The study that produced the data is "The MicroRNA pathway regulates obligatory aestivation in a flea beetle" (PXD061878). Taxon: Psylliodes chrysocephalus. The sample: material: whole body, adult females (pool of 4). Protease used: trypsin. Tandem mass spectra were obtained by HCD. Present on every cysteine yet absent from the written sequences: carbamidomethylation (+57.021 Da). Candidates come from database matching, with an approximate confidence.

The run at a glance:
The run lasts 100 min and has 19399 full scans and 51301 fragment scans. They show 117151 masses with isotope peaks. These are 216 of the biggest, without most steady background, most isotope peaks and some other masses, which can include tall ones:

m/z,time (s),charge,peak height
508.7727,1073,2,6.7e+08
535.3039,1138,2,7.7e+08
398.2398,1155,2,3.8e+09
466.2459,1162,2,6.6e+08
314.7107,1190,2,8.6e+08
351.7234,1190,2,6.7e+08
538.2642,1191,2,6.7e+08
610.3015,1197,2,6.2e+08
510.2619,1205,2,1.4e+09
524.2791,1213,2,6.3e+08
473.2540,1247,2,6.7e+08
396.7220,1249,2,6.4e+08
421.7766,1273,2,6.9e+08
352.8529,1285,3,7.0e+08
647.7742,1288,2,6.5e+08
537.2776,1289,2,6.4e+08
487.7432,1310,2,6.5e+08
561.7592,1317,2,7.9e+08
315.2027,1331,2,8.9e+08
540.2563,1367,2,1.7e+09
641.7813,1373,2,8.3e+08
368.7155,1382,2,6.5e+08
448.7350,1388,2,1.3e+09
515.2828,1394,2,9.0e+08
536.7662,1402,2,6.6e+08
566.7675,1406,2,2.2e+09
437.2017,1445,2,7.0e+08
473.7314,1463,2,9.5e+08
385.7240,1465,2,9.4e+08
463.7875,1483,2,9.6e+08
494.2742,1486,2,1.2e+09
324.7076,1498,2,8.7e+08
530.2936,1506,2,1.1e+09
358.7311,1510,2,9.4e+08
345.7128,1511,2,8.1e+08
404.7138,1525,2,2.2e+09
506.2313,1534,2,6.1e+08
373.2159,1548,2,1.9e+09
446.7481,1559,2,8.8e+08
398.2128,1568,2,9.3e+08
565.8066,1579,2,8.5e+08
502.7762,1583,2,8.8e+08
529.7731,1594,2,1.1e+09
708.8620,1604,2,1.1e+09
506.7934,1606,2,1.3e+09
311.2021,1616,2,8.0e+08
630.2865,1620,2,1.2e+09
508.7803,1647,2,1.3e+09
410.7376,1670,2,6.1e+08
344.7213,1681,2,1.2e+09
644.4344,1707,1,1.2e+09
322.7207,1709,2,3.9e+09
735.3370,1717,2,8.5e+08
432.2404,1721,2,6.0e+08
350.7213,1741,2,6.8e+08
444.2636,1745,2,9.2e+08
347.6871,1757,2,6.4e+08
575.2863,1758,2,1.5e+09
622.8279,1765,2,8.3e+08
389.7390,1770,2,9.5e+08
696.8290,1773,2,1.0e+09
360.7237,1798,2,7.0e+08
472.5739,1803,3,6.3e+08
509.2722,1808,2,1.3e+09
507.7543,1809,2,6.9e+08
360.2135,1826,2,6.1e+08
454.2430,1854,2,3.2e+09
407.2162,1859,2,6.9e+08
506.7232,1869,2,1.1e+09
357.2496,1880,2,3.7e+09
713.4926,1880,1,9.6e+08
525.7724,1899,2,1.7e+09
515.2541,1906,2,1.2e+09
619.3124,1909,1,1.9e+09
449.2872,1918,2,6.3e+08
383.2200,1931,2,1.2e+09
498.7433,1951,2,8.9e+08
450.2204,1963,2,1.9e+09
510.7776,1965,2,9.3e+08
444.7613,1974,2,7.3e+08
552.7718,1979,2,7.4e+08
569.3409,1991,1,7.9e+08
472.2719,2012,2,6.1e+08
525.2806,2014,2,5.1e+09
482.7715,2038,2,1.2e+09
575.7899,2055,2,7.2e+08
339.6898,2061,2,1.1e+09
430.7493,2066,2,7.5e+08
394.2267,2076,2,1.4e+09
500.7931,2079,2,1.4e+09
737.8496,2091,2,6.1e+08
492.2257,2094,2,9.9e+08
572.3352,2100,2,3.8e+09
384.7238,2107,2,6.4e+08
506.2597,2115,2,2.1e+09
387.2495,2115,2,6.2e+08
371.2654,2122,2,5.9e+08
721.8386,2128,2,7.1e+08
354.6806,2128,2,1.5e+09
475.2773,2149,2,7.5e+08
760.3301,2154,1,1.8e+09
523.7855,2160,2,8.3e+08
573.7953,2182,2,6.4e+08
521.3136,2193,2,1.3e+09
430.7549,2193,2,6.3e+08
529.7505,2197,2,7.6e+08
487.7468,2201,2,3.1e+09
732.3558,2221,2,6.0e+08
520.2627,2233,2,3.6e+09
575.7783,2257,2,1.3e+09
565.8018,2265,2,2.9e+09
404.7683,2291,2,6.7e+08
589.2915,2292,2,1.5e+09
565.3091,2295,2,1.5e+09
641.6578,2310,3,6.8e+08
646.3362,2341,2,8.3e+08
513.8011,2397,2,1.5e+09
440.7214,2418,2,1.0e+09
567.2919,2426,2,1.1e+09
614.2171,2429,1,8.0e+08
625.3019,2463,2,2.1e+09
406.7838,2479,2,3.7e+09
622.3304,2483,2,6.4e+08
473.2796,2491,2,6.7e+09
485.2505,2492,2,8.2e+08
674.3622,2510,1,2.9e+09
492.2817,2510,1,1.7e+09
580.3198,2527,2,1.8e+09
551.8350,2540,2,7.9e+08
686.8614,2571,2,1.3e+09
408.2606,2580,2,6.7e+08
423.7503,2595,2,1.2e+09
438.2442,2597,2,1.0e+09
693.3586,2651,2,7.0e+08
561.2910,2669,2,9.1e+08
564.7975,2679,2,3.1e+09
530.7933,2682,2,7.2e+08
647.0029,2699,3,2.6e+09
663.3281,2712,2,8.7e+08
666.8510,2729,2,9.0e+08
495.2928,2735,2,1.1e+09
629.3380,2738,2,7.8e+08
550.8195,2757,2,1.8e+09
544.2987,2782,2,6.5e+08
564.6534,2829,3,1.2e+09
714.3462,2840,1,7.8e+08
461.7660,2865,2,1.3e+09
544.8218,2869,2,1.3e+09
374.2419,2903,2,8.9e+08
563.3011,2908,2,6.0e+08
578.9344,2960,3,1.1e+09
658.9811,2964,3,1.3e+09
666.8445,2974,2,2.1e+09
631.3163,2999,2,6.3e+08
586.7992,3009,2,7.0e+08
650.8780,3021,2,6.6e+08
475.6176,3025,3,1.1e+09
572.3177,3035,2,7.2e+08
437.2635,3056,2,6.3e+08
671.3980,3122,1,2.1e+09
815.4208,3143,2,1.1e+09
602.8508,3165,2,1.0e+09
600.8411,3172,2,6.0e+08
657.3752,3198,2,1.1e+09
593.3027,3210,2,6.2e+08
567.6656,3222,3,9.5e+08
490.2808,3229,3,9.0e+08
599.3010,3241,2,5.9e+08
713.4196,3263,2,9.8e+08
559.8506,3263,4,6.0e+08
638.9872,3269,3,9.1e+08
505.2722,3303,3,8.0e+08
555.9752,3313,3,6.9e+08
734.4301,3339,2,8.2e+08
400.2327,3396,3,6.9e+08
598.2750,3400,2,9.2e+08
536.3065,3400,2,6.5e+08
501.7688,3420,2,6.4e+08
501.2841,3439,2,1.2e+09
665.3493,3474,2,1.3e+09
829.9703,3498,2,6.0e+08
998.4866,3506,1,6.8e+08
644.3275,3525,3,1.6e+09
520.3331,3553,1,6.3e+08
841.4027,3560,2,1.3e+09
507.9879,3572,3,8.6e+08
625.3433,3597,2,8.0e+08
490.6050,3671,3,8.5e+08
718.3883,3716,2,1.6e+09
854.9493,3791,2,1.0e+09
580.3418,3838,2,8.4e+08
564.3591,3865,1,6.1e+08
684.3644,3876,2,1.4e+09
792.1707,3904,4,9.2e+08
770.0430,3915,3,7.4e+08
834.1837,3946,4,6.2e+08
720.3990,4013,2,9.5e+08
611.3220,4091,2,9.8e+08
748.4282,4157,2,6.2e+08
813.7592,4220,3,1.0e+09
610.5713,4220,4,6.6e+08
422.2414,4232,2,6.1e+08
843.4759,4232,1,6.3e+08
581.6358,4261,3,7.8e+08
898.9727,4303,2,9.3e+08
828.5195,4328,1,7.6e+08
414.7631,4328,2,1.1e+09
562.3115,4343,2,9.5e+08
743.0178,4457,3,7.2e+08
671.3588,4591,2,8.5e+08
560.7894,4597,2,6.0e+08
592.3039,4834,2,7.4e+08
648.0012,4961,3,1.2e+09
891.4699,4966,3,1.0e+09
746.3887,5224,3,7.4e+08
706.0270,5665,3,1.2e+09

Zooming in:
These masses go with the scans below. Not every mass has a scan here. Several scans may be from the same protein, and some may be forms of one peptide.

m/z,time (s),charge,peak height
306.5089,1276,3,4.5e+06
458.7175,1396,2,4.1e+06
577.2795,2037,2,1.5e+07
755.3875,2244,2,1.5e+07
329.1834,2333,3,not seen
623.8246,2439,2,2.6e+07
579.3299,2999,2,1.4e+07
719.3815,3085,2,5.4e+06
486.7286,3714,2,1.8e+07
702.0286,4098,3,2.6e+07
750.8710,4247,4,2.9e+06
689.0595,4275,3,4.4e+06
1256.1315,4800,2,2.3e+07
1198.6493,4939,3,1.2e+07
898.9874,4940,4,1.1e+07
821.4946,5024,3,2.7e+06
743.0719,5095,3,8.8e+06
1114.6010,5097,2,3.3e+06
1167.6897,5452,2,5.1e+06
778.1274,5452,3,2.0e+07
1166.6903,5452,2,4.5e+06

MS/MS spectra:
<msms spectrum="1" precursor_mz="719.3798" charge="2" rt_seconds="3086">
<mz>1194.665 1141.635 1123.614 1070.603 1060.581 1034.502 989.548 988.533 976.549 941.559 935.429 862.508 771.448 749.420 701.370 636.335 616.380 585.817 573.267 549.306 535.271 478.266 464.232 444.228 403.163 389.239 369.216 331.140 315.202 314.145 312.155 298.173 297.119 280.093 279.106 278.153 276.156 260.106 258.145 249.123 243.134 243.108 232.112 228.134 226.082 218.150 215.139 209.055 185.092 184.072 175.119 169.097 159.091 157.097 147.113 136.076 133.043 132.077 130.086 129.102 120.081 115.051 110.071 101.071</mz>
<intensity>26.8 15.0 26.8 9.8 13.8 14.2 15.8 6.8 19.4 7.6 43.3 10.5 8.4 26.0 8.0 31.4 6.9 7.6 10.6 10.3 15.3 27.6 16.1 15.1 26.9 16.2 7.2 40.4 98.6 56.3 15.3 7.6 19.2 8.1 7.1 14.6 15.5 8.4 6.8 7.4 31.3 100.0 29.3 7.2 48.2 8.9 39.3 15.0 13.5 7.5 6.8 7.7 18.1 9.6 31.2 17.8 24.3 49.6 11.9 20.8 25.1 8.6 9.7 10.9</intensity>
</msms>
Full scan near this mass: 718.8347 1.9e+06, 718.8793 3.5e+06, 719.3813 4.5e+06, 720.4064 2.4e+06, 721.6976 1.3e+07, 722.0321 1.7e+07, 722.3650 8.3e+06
Peak assignments:
- y1 +K, 147.11
- y2 +A, 218.15
- y3 +P, 315.20
- y4 +Y, 478.27
- y5 +A, 549.31
- y6 +S, 636.34
- y7 +L, 749.42
- y8 +L, 862.51
- y9 +N, 976.55
- y10 +F, 1123.61
- b2 +NQ, 243.11
- b3 +A, 314.15
- y1-H2O, 129.10
- y1-NH3, 130.09
- y3-NH3, 298.17
- b2-NH3, 226.08
- b3-NH3, 297.12
- int. PA, 169.10
- int. NL, 228.13
- imm. Q, 101.07
- imm. F, 120.08
- imm. Y, 136.08
Leading candidate: NQAFNLLSAYPAK isolated at M+1, very strong, 99%

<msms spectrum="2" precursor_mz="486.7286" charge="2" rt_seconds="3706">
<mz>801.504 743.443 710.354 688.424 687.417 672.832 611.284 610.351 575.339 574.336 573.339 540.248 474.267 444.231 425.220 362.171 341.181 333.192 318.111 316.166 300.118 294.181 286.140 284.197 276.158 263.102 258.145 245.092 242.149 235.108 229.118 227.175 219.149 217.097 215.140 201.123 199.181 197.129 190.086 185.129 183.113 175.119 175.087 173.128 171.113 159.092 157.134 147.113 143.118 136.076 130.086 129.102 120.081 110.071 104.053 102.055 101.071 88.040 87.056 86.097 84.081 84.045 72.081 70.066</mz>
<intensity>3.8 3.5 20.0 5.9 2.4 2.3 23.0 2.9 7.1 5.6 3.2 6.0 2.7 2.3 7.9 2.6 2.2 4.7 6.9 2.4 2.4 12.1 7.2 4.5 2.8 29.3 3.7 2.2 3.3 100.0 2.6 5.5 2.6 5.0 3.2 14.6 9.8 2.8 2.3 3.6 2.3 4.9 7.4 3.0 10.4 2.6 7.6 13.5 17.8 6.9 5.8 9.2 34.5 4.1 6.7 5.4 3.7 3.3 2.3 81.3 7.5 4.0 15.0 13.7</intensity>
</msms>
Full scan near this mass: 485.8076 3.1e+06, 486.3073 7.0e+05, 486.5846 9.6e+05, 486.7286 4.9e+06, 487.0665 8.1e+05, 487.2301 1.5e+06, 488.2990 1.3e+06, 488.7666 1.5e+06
Peak assignments:
- y1 +K, 147.11
- y2 +F, 294.18
- y3 +M, 425.22
- y4 +D, 540.25
- y5 +A, 611.28
- y6 +V, 710.35
- b2 +DF, 263.10
- b3 +V, 362.17
- y1-H2O, 129.10
- y1-NH3, 130.09
- b2-H2O, 245.09
- a1, 88.04
- a2, 235.11
- int. VA-CO, 143.12
- int. VA, 171.11
- int. VAD, 286.14
- int. ADM, 318.11
- imm. V, 72.08
- imm. K-NH3, 84.08
- imm. M, 104.05
- imm. F, 120.08
Leading candidate: DFVADMFK, very strong, 99%

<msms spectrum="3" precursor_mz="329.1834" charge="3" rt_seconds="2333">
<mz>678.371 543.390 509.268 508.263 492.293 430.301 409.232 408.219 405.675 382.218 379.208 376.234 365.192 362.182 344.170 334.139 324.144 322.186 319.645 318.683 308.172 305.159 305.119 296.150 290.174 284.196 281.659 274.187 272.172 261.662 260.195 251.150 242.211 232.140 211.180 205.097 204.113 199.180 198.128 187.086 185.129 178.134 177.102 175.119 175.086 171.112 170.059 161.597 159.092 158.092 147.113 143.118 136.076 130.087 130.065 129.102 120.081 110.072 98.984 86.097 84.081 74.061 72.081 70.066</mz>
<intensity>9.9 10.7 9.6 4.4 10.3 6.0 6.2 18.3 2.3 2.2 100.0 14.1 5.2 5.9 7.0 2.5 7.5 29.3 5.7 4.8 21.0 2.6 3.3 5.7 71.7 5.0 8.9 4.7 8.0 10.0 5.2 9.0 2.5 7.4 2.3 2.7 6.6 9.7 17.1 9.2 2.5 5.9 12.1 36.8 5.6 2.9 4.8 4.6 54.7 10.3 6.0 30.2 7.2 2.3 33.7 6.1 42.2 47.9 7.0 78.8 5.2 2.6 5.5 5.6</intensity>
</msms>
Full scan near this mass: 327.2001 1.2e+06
Peak assignments:
- y1 +R, 175.12
- y2 +F, 322.19
- y2++, 161.60
- y3 +G, 379.21
- y4 +L, 492.29
- y5 +W, 678.37
- y6++ +H, 408.22
- b2 +GL, 171.11
- b3 +H, 308.17
- y1-NH3, 158.09
- y2-NH3, 305.16
- y3-NH3, 362.18
- a2, 143.12
- int. GF-CO, 177.10
- int. GF, 205.10
- int. LH, 251.15
- int. HW-CO, 296.15
- int. HW, 324.14
- imm. L/I, 86.10
- imm. H, 110.07
- imm. F, 120.08
- imm. W, 159.09
Leading candidate: GLHWLGFR, very strong, 99%

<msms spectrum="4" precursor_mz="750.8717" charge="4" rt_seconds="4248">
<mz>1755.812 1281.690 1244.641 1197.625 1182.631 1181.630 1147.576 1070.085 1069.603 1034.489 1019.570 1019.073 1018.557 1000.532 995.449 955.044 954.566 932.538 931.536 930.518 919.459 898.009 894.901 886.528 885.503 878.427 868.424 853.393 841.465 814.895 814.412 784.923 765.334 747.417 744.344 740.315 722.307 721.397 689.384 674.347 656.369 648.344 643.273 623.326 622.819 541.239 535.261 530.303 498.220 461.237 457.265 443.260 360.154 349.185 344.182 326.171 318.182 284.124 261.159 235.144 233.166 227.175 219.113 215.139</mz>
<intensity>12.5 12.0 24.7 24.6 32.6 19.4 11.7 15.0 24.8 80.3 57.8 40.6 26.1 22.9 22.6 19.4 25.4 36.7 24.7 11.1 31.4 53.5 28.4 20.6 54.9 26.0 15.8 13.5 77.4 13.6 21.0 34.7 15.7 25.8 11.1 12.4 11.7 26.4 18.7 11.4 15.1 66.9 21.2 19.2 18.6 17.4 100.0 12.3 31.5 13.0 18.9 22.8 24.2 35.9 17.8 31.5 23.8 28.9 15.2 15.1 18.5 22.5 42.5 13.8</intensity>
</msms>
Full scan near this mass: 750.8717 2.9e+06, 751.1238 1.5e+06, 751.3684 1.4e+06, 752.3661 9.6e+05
Peak assignments:
- y3 +SSR, 349.19
- y4 +W, 535.26
- y5 +L, 648.34
- y6 +V, 747.42
- y8 +GD, 919.46
- y9 +D, 1034.49
- y10 +I, 1147.58
- y11 +P, 1244.64
- y11++, 622.82
- b2 +LL, 227.18
- b7, 674.35
- b15++, 814.41
- b16++ +Q, 878.43
- int. PID, 326.17
- int. PIDGD, 498.22
- y11++ isotope, 623.33
Leading candidate: LLDGGFATQLSCHVQQPIDGDVLWSSR isolated at M+1, strong, 85%; or anything else, very weak, 15%

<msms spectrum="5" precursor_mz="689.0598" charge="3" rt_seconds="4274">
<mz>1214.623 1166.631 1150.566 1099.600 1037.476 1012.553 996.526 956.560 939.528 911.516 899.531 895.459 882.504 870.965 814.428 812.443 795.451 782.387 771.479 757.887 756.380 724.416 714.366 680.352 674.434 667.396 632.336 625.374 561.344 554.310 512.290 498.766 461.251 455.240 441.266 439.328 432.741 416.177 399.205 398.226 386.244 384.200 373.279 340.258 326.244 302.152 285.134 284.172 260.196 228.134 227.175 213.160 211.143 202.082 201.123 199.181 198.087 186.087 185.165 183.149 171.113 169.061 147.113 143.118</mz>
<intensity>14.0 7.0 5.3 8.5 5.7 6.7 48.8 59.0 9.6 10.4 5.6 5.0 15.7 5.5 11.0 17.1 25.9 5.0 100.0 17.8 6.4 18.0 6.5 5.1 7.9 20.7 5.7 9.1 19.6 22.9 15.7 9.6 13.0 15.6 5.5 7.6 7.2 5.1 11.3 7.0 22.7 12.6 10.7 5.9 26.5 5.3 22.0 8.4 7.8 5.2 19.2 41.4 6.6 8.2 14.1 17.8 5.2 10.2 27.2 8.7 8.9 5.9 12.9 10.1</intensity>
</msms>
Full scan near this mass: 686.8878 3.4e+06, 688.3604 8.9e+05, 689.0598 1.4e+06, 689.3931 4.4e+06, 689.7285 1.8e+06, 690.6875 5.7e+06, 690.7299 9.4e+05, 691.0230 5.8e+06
Peak assignments:
- y1 +K, 147.11
- y2 +L, 260.20
- y3 +L, 373.28
- y5 +GM, 561.34
- y6 +L, 674.43
- y7 +P, 771.48
- y7++, 386.24
- y8 +Q, 899.53
- y9 +G, 956.56
- b2 +FH, 285.13
- b3 +V, 384.20
- b4 +A, 455.24
- b5 +V, 554.31
- b6 +L, 667.40
- b7 +G, 724.42
- b8 +A, 795.45
- b8++, 398.23
- b11 +SGG, 996.53
- b11++, 498.77
- b13 +IG, 1166.63
- y8-NH3, 882.50
- y9-NH3, 939.53
- b9-H2O++, 432.74
- b10-H2O++, 461.25
- int. VA-CO, 143.12
- int. VA, 171.11
- int. PL-CO, 183.15
- int. VL-CO, 185.17
- int. GQ, 186.09
- int. LL-CO, 199.18
- int. SGG, 202.08
- int. PL, 211.14
- int. VL, 213.16
- int. LL, 227.18
- int. GGI, 228.13
- int. LGM, 302.15
- int. PLGM, 399.21
- int. PLGML, 512.29
- int. PLGMLL, 625.37
Leading candidate: FHVAVLGASGGIGQPLGMLLK, very strong, 99%

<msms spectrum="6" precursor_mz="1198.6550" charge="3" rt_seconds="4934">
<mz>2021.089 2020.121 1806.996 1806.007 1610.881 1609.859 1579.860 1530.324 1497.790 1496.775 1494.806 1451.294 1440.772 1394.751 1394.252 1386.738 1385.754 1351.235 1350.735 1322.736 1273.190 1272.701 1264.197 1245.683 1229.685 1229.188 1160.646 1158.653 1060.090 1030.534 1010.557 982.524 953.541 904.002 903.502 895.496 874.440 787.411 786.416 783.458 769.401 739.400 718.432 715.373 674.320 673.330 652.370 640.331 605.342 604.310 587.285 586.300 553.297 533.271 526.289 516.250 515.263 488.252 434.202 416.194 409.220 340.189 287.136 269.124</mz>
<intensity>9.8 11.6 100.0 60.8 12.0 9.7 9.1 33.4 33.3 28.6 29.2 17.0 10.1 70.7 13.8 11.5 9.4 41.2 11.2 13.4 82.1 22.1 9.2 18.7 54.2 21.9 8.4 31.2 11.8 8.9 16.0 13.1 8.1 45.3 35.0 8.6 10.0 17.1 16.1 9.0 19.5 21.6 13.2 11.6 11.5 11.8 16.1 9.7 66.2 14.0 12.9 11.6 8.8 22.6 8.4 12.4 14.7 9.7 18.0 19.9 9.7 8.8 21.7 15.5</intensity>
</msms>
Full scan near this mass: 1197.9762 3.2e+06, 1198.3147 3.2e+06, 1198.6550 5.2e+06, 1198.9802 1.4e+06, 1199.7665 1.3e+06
Peak assignments:
- y3 +FSR, 409.22
- y5 +PV, 605.34
- y6 +I, 718.43
- y10, 1158.65
- y11 +S, 1245.68
- y14 +GGH, 1496.78
- y15 +I, 1609.86
- y17 +PV, 1806.01
- y17++, 903.50
- y19 +N[Deamidated]V, 2020.12
- y19++, 1010.56
- y20++ +V, 1060.09
- y23++ +PLE, 1229.69
- y24++ +S, 1273.19
- y25++ +V, 1322.74
- y26++ +G, 1351.24
- y27++ +S, 1394.75
- y28++ +L, 1451.29
- y29++ +S, 1494.81
- y30++ +A, 1530.32
- y31++ +V, 1579.86
- b3 +ANT, 287.14
- b4 +F, 434.20
- b5 +V, 533.27
- b6 +A, 604.31
- y24-H2O++, 1264.20
- y27-H2O++, 1385.75
- b3-H2O, 269.12
- b4-H2O, 416.19
- b5-H2O, 515.26
- b5-NH3, 516.25
- b6-H2O, 586.30
- b6-NH3, 587.29
- b7-H2O, 673.33
- b7-NH3, 674.32
- b8-H2O, 786.42
- b8-NH3, 787.41
- b9-NH3, 874.44
- b11-NH3, 1030.53
- int. PLE, 340.19
- y17++ isotope, 904.00
- y14 isotope, 1497.79
- y17 isotope, 1807.00
Leading candidate: ANTFVASLSGVSPLEVN[Deamidated]VPVIGGHSPETIIPVFSR isolated at M+2, strong, 90%

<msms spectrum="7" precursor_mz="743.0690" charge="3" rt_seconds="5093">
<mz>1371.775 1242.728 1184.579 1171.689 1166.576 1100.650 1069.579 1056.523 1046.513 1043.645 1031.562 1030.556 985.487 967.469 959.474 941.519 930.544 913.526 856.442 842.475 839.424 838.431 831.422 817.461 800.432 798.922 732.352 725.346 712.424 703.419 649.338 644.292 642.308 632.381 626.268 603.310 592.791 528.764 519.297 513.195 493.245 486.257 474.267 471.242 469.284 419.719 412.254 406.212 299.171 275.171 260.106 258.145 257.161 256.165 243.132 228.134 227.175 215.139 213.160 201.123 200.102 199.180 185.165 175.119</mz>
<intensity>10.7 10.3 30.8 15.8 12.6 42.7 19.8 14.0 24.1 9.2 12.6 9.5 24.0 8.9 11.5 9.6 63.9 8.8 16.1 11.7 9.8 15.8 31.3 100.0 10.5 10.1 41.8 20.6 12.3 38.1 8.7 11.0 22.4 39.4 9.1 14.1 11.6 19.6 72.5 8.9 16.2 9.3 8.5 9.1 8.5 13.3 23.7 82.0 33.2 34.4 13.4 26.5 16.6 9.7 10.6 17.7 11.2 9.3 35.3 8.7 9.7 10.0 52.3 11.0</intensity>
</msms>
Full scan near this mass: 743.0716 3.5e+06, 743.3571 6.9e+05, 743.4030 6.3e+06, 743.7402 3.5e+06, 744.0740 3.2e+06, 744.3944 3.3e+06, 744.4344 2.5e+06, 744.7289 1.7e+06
Peak assignments:
- y2 +QK, 275.17
- y3 +M, 406.21
- y4 +I, 519.30
- y5 +I, 632.38
- y6 +A, 703.42
- y7 +N, 817.46
- y8 +L, 930.54
- y10 +GL, 1100.65
- y11 +A, 1171.69
- y12 +A, 1242.73
- y13 +E, 1371.78
- b2 +VL, 213.16
- b6, 642.31
- b8 +TI, 856.44
- b9 +E, 985.49
- b10 +A, 1056.52
- b12 +AG, 1184.58
- y2-H2O, 257.16
- y2-NH3, 258.15
- y7-NH3, 800.43
- y8-NH3, 913.53
- y18-H2O++, 941.52
- b7-H2O, 725.35
- b8-H2O, 838.43
- b9-H2O, 967.47
- b12-H2O, 1166.58
- a2, 185.17
- int. LL-CO, 199.18
- int. AQ, 200.10
- int. TI, 215.14
- int. LL, 227.18
- int. LN, 228.13
- int. IE, 243.13
- int. MQ, 260.11
- int. LNA, 299.17
- int. LLNA, 412.25
Leading candidate: VLDDAQTIEAAGLLNAIIMQK, very strong, 99%

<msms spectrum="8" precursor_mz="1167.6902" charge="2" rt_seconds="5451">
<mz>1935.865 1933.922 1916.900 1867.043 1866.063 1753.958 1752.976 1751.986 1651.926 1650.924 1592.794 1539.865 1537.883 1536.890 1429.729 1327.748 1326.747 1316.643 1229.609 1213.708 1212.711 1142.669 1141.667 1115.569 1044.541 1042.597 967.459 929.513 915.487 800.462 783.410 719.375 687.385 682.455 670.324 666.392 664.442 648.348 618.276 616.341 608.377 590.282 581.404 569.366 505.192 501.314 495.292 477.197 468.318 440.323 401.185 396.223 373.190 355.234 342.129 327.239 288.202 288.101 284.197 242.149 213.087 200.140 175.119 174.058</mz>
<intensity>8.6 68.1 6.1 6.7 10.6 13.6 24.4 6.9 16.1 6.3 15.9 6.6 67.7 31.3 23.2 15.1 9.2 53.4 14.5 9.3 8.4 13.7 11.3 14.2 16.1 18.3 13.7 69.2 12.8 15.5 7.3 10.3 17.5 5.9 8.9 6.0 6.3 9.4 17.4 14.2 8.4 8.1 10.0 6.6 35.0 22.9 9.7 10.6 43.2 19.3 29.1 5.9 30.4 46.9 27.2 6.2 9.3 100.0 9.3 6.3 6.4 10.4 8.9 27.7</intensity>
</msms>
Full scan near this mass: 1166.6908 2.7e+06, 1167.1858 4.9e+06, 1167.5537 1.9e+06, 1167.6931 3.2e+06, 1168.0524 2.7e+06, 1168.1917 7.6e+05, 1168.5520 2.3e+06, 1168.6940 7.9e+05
Peak assignments:
- y5, 648.35
- y6 +A, 719.38
- y8 +PI, 929.51
- y9 +I, 1042.60
- y10 +V, 1141.67
- y11 +A, 1212.71
- y12 +N, 1326.75
- y14 +PI, 1536.89
- y15 +N, 1650.92
- y16 +T, 1751.99
- b4, 355.23
- b5 +I, 468.32
- b6 +I, 581.40
- b7 +T, 682.46
- b7-H2O, 664.44
- a4, 327.24
- a5, 440.32
- int. LIG, 284.20
- int. PINA, 396.22
- int. PINAV, 495.29
- int. PINAVI, 608.38
- int. PIACEV, 670.32
- y10 isotope, 1142.67
- y11 isotope, 1213.71
- y12 isotope, 1327.75
- y14 isotope, 1537.88
- y15 isotope, 1651.93
- y16 isotope, 1752.98
Leading candidate: ALIGIITNPINAVIPIACEVLK isolated at M+2, strong, 90%; or ALIGIITNPIN[Deamidated]AVIPIACEVLK isolated at M+1, very weak, 5%

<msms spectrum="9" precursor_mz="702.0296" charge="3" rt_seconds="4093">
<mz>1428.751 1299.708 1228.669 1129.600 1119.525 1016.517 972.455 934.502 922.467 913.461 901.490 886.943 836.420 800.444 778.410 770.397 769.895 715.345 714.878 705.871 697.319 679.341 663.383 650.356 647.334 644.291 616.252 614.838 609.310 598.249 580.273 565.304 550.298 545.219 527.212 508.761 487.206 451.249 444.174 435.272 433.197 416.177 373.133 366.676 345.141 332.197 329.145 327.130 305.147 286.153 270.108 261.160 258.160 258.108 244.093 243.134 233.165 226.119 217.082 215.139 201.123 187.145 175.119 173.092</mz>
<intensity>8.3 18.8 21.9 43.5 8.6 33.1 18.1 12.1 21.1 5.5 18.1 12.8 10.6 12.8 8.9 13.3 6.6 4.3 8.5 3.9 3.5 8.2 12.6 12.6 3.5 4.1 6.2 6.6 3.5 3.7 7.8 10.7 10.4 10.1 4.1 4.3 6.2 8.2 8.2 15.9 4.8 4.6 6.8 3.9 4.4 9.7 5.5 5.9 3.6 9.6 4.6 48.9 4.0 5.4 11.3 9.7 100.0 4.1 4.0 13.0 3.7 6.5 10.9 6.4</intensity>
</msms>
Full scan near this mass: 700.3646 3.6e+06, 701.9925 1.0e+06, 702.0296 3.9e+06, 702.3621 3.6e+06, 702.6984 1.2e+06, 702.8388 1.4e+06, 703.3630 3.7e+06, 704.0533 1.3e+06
Peak assignments:
- y1 +R, 175.12
- y3 +FL, 435.27
- y4 +D, 550.30
- y5 +L, 663.38
- y6 +H, 800.44
- y7 +T, 901.49
- y7++, 451.25
- y8 +D, 1016.52
- y8++, 508.76
- y9 +I, 1129.60
- y9++, 565.30
- y10 +V, 1228.67
- y10++, 614.84
- y11 +A, 1299.71
- y11++, 650.36
- y12 +E, 1428.75
- y12++, 714.88
- y14++ +DQ, 836.42
- y15++ +T, 886.94
- y16++ +A, 922.47
- b2 +FL, 261.16
- b3 +A, 332.20
- y12-H2O++, 705.87
- y13-H2O++, 769.90
- y13-NH3++, 770.40
- y16-H2O++, 913.46
- a2, 233.17
- int. AT, 173.09
- int. TD, 217.08
- int. DQ, 244.09
- int. QE, 258.11
- int. TDQ-H2O, 327.13
- int. QEA, 329.15
- int. TDQ, 345.14
- int. DQE, 373.13
- int. ATDQ, 416.18
- int. DQEA, 444.17
Leading candidate: FLATDQEAVIDTHLDFLR, very strong, 99%

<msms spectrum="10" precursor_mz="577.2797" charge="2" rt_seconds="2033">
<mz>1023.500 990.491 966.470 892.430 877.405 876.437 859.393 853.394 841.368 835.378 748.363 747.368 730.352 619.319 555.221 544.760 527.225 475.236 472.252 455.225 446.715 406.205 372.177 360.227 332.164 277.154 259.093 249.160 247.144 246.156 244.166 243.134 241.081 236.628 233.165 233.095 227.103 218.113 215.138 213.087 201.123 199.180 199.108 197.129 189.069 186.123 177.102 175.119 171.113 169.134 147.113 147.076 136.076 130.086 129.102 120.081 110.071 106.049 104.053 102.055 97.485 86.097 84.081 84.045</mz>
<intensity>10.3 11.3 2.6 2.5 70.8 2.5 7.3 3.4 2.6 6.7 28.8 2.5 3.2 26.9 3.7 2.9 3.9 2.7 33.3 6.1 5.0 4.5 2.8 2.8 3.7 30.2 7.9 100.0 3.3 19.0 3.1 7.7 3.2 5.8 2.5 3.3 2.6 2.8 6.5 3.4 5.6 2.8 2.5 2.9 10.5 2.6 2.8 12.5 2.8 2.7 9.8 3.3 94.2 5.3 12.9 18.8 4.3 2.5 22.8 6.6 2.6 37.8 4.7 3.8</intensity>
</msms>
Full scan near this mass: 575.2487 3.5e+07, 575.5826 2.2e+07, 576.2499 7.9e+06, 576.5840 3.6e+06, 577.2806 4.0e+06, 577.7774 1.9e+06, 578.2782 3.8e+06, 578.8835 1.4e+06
Peak assignments:
- y1 +R, 175.12
- y2 +A, 246.16
- y4 +PE, 472.25
- y4++, 236.63
- y5 +F, 619.32
- y6 +E, 748.36
- y7 +E, 877.41
- y8 +L, 990.49
- b2 +YL, 277.15
- y4-NH3, 455.23
- y6-H2O, 730.35
- y7-H2O, 859.39
- a2, 249.16
- int. PE-CO, 199.11
- int. LE-CO, 215.14
- int. PE, 227.10
- int. EE-H2O, 241.08
- int. LE, 243.13
- int. EE, 259.09
- int. LEE, 372.18
- imm. E-H2O, 84.05
- imm. L/I, 86.10
- imm. E, 102.06
- imm. F, 120.08
- imm. Y, 136.08
Leading candidate: YLEEFPEAR, very strong, 99%

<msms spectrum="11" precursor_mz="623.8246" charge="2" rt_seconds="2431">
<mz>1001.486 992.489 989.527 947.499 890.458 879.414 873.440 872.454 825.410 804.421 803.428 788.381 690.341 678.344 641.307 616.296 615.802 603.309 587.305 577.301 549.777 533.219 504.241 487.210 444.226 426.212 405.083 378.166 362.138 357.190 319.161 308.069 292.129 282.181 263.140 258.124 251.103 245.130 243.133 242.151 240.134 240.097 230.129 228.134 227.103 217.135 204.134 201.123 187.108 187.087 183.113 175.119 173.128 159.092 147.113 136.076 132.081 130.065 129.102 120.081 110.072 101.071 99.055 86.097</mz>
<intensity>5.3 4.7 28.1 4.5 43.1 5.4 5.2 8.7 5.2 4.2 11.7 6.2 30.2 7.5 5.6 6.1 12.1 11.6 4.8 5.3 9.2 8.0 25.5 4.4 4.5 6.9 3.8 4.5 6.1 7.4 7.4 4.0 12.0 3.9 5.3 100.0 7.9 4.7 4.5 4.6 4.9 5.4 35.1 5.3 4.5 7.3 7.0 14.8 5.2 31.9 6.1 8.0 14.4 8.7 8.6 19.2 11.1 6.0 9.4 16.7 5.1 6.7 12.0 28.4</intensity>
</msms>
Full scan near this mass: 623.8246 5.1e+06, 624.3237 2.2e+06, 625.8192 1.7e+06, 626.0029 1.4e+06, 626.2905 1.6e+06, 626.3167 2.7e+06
Peak assignments:
- y1 +K, 147.11
- y2 +G, 204.13
- y3 +D, 319.16
- y5 +GQ, 504.24
- y6 +V, 603.31
- y7 +S, 690.34
- y8 +L, 803.43
- y9 +S, 890.46
- y10 +V, 989.53
- b2 +AW, 258.12
- b3 +V, 357.19
- b4 +S, 444.23
- y1-H2O, 129.10
- y2-NH3, 187.11
- y5-NH3, 487.21
- y9-H2O, 872.45
- b4-H2O, 426.21
- a2, 230.13
- int. SL-CO, 173.13
- int. SL-H2O, 183.11
- int. SL, 201.12
- imm. L/I, 86.10
- imm. Q, 101.07
- imm. W, 159.09
Leading candidate: AWVSLSVGQDGK, very strong, 99%

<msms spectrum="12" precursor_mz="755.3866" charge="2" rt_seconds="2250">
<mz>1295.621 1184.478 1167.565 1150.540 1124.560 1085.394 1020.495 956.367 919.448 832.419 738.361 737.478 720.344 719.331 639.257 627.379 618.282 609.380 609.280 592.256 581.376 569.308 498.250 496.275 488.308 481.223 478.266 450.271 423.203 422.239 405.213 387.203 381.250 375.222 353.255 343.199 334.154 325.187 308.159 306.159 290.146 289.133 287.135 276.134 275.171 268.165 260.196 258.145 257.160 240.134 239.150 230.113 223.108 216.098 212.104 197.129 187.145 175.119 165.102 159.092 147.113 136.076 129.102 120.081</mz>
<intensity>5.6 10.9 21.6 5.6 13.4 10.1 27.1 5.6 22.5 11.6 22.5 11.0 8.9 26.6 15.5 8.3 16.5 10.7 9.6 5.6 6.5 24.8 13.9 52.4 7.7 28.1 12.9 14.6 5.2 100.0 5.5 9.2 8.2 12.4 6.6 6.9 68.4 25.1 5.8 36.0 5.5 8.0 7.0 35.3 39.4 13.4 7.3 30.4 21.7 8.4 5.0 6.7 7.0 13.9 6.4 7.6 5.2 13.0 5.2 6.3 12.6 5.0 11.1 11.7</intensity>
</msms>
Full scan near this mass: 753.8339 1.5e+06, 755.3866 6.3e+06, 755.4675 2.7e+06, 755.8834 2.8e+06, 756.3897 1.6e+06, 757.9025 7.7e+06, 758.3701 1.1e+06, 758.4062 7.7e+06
Peak assignments:
- y1 +R, 175.12
- y2 +D, 290.15
- y6, 618.28
- y7 +T, 719.33
- y8 +I, 832.42
- y9 +S, 919.45
- y10 +T, 1020.50
- y11 +F, 1167.57
- y12 +Q, 1295.62
- b3 +LTQ, 343.20
- y11-NH3, 1150.54
- b2-H2O, 197.13
- b3-H2O, 325.19
- a2, 187.15
- int. TGA-H2O, 212.10
- int. TGA, 230.11
- imm. F, 120.08
Leading candidate: LTQFTSITGAAEDR, strong, 90%

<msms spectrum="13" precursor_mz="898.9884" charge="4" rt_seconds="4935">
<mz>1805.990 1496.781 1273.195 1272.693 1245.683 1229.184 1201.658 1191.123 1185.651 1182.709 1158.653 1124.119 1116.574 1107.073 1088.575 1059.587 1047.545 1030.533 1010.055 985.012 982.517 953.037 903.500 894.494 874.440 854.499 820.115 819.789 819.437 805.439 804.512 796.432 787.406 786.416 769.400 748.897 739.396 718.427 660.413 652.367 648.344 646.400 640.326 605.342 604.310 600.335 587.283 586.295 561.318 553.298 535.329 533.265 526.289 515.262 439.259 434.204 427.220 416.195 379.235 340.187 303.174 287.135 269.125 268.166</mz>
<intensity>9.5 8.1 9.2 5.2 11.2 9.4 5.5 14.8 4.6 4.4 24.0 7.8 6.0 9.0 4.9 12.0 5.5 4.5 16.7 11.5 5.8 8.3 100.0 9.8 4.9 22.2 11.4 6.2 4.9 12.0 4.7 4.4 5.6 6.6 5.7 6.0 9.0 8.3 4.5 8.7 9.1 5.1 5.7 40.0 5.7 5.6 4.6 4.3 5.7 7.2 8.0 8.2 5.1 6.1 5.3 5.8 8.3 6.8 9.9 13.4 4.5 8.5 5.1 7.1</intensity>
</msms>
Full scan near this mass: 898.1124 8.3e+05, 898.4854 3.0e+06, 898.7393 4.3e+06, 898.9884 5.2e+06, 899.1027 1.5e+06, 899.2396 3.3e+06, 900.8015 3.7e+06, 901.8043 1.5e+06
Peak assignments:
- y5, 605.34
- y5++, 303.17
- y6 +I, 718.43
- y10, 1158.65
- y11 +S, 1245.68
- y14 +GGH, 1496.78
- y14++, 748.90
- y15++ +I, 805.44
- y17 +PV, 1805.99
- y17++, 903.50
- y18++ +V, 953.04
- y19++ +N, 1010.06
- y20++ +V, 1059.59
- y21++ +E, 1124.12
- y23++ +PL, 1229.18
- y23+++, 819.79
- y24++ +S, 1272.69
- b3 +ANT, 287.14
- b4 +F, 434.20
- b6 +VA, 604.31
- b11, 1047.55
- y15-H2O++, 796.43
- y17-H2O++, 894.49
- b3-H2O, 269.13
- b4-H2O, 416.20
- b5-H2O, 515.26
- b6-H2O, 586.30
- b6-NH3, 587.28
- b8-H2O, 786.42
- b8-NH3, 787.41
- b12-H2O, 1116.57
- int. PLE, 340.19
- int. SPLE, 427.22
- int. PLEVN, 553.30
- int. PVIGGH, 561.32
- int. PLEVNV, 652.37
- y24++ isotope, 1273.20
Leading candidate: ANTFVASLSGVSPLEVNVPVIGGHSPETIIPVFSR isolated at M+2, very strong, 99%

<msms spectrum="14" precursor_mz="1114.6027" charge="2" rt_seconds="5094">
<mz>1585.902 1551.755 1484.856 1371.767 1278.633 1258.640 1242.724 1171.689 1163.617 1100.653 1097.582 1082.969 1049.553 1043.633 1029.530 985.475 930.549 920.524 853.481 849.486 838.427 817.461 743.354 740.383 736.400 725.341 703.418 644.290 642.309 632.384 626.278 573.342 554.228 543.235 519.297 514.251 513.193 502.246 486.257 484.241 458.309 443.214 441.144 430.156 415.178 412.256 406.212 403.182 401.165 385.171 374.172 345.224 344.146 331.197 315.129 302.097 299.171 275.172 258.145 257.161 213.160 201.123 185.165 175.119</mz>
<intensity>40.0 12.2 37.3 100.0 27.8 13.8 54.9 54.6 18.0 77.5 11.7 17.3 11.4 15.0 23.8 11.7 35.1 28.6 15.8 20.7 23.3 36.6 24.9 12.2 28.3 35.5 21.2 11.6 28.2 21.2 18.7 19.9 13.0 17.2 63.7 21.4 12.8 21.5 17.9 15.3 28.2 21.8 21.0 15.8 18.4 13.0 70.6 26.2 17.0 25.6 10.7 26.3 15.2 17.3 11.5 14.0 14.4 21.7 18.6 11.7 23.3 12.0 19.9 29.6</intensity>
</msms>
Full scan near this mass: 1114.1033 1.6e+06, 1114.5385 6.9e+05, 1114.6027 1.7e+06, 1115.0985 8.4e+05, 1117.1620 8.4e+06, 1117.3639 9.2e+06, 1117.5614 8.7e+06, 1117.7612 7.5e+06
Peak assignments:
- y2 +QK, 275.17
- y3 +M, 406.21
- y4 +I, 519.30
- y5 +I, 632.38
- y6 +A, 703.42
- y7 +N, 817.46
- y8 +L, 930.55
- y9 +L, 1043.63
- y10 +G, 1100.65
- y11 +A, 1171.69
- y12 +A, 1242.72
- y13 +E, 1371.77
- y14 +I, 1484.86
- y15 +T, 1585.90
- b2 +VL, 213.16
- b4 +DD, 443.21
- b5 +A, 514.25
- b6 +Q, 642.31
- b7 +T, 743.35
- b9 +IE, 985.48
- y2-H2O, 257.16
- y2-NH3, 258.15
- b7-H2O, 725.34
- b8-H2O, 838.43
- a2, 185.17
- a5, 486.26
- int. LNA, 299.17
- int. DDA, 302.10
- int. DAQ, 315.13
- int. LDD, 344.15
- int. LLNA, 412.26
- int. DDAQ, 430.16
Leading candidate: VLDDAQTIEAAGLLNAIIMQK isolated at M+1, very strong, 99%

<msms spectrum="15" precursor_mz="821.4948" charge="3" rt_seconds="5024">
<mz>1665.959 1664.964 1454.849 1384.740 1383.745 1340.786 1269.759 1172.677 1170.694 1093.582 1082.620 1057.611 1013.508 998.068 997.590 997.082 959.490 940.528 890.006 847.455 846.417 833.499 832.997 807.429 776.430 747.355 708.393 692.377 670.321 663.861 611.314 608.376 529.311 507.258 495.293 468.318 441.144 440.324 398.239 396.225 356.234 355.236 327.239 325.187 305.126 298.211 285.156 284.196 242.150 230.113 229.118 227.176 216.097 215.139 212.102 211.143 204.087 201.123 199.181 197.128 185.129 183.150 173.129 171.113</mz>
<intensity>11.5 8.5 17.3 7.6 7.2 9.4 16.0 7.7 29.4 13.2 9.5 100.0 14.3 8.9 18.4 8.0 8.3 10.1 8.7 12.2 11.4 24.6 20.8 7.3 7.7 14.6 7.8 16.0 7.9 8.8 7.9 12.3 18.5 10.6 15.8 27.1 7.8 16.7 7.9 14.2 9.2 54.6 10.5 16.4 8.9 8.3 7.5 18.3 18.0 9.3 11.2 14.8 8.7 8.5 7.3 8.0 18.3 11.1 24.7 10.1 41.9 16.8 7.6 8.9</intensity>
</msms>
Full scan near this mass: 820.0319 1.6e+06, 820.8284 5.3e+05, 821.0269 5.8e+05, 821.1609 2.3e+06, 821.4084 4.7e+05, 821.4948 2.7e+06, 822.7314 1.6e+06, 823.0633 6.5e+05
Peak assignments:
- y6, 776.43
- y7 +A, 847.46
- y9 +PI, 1057.61
- y9++, 529.31
- y10 +I, 1170.69
- y11 +V, 1269.76
- y12 +A, 1340.79
- y13 +N, 1454.85
- y15 +PI, 1664.96
- y15++, 833.00
- y16++ +N, 890.01
- y17++ +T, 940.53
- y18++ +I, 997.08
- b2 +AL, 185.13
- b3 +I, 298.21
- b4 +G, 355.24
- b5 +I, 468.32
- a4, 327.24
- a5, 440.32
- int. IG, 171.11
- int. PI-CO, 183.15
- int. IT-H2O, 197.13
- int. LI-CO, 199.18
- int. EV-CO, 201.12
- int. PI, 211.14
- int. NP, 212.10
- int. IT, 215.14
- int. TN, 216.10
- int. LI, 227.18
- int. EV, 229.12
- int. LIG, 284.20
- int. NAV, 285.16
- int. NPI, 325.19
- int. PINA, 396.23
- int. INAV, 398.24
- int. PINAV, 495.29
- int. PINAVI, 608.38
- int. PIACEV, 670.32
- y15++ isotope, 833.50
- y18++ isotope, 997.59
- y15 isotope, 1665.96
Leading candidate: ALIGIITNPINAVIPIACEVLKK isolated at M+2, very strong, 99%

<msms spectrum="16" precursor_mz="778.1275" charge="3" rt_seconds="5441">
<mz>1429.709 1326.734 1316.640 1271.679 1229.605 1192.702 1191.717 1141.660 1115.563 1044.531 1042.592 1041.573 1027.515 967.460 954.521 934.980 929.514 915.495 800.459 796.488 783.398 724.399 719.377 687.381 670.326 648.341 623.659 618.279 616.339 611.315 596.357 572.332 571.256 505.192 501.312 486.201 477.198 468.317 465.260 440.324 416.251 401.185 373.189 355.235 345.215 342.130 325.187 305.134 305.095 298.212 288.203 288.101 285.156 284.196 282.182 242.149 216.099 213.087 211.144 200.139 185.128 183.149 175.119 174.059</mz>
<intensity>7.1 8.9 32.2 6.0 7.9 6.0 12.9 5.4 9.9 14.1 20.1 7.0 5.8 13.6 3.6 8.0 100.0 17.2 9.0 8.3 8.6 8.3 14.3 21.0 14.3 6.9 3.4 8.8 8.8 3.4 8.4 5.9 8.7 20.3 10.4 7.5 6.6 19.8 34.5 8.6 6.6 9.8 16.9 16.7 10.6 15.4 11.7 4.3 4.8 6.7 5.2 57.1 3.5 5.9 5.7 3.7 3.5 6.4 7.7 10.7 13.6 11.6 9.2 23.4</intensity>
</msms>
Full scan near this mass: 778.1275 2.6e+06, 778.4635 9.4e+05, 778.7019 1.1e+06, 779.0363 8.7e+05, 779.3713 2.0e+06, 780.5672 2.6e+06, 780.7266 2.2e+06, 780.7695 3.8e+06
Peak assignments:
- y5, 648.34
- y6 +A, 719.38
- y8 +PI, 929.51
- y8++, 465.26
- y9 +I, 1042.59
- y10 +V, 1141.66
- y12 +NA, 1326.73
- b2 +AL, 185.13
- b3 +I, 298.21
- b4 +G, 355.24
- b5 +I, 468.32
- b8 +ITN, 796.49
- b12, 1191.72
- a5, 440.32
- int. PIA, 282.18
- int. LIG, 284.20
- int. NAV, 285.16
- int. NPI, 325.19
- int. PIACE, 571.26
- int. PIACEV, 670.33
Leading candidate: ALIGIITNPINAVIPIACEVLK, very strong, 99%

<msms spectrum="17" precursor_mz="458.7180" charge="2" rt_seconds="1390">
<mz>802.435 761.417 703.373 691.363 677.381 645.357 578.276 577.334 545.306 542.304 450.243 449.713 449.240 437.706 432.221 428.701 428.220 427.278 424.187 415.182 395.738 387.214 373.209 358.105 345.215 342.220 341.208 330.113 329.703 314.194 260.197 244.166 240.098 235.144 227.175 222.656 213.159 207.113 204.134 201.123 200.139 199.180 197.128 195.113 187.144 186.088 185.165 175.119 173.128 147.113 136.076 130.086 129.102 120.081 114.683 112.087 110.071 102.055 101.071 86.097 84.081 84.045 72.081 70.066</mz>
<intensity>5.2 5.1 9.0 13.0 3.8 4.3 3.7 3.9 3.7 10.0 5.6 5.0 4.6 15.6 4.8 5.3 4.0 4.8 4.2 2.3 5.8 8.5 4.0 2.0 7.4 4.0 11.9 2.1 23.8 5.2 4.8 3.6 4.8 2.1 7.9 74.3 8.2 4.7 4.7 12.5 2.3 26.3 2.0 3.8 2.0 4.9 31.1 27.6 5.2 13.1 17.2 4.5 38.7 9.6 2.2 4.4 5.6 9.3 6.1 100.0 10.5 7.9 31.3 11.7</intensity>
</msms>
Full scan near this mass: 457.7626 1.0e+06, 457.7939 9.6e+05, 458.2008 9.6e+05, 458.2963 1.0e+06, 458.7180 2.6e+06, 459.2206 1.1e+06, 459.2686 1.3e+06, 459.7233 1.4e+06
Peak assignments: no assignments
Leading candidate: unidentified

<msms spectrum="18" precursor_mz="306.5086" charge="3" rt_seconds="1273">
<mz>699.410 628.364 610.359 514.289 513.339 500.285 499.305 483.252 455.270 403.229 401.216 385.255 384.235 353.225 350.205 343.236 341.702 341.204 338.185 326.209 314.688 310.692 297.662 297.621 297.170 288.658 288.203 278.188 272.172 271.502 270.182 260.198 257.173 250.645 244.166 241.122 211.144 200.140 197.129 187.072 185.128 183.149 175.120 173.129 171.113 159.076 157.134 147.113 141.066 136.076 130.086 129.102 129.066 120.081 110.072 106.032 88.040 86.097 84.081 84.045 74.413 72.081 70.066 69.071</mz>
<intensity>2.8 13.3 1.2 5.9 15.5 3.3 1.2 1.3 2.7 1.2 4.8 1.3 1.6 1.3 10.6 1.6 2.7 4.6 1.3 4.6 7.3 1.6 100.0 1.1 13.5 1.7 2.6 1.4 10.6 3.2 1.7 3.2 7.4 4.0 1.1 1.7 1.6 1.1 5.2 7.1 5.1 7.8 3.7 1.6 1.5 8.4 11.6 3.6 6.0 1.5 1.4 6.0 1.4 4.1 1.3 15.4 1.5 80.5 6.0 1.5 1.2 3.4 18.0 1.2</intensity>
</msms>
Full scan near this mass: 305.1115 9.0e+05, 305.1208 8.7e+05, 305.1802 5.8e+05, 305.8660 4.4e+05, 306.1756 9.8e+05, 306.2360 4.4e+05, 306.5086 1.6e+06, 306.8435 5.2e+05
Peak assignments: no assignments
Leading candidate: no reliable match

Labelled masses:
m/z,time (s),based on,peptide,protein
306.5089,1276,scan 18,unknown,-
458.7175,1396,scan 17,unknown,-
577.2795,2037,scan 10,YLEEFPEAR,Hcy-binding domain-containing protein (A0A9P0CUK6)
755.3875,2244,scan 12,LTQFTSITGAAEDR,NSFL1 cofactor p47 (A0A9P0CI14)
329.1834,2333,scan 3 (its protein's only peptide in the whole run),GLHWLGFR,Fibrinogen C-terminal domain-containing protein (A0A9P0GAR7) (rests on one peptide)
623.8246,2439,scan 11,AWVSLSVGQDGK,Hcy-binding domain-containing protein (A0A9P0CUK6)
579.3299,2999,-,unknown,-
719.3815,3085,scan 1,NQAFNLLSAYPAK isolated at M+1,NSFL1 cofactor p47 (A0A9P0CI14)
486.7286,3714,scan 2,DFVADMFK,NSFL1 cofactor p47 (A0A9P0CI14)
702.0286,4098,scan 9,FLATDQEAVIDTHLDFLR,Hcy-binding domain-containing protein (A0A9P0CUK6)
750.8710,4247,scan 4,LLDGGFATQLSCHVQQPIDGDVLWSSR isolated at M+1,Hcy-binding domain-containing protein (A0A9P0CUK6)
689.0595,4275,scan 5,FHVAVLGASGGIGQPLGMLLK,"Malate dehydrogenase, mitochondrial (A0A9P0D411)"
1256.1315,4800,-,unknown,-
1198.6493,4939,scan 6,ANTFVASLSGVSPLEVN[Deamidated]VPVIGGHSPETIIPVFSR isolated at M+2,"Malate dehydrogenase, mitochondrial (A0A9P0D411)"
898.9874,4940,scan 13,ANTFVASLSGVSPLEVNVPVIGGHSPETIIPVFSR isolated at M+2,"Malate dehydrogenase, mitochondrial (A0A9P0D411)"
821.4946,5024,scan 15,ALIGIITNPINAVIPIACEVLKK isolated at M+2,"Malate dehydrogenase, mitochondrial (A0A9P0D411)"
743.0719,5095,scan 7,VLDDAQTIEAAGLLNAIIMQK,NSFL1 cofactor p47 (A0A9P0CI14)
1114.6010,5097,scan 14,VLDDAQTIEAAGLLNAIIMQK isolated at M+1,NSFL1 cofactor p47 (A0A9P0CI14)
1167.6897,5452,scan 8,ALIGIITNPINAVIPIACEVLK isolated at M+2,"Malate dehydrogenase, mitochondrial (A0A9P0D411)"
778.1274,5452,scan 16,ALIGIITNPINAVIPIACEVLK,"Malate dehydrogenase, mitochondrial (A0A9P0D411)"
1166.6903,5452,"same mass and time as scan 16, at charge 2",ALIGIITNPINAVIPIACEVLK,"Malate dehydrogenase, mitochondrial (A0A9P0D411)"

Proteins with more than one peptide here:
- Scans 1, 2, 7, 12 and 14: 4 peptides of NSFL1 cofactor p47 (PSYICH_LOCUS3649, A0A9P0CI14). These scans cover residues 8-21, 121-128 and 330-363 of its 365 residues.
- Scans 4, 9, 10 and 11: 4 peptides of Hcy-binding domain-containing protein (PSYICH_LOCUS9505, A0A9P0CUK6). These scans cover residues 35-79, 126-134 and 214-225 of its 346 residues.
- Scans 5, 6, 8, 13, 15 and 16: 4 peptides of Malate dehydrogenase, mitochondrial (PSYICH_LOCUS11375, A0A9P0D411). These scans cover residues 33-53, 143-165 and 185-219 of its 402 residues.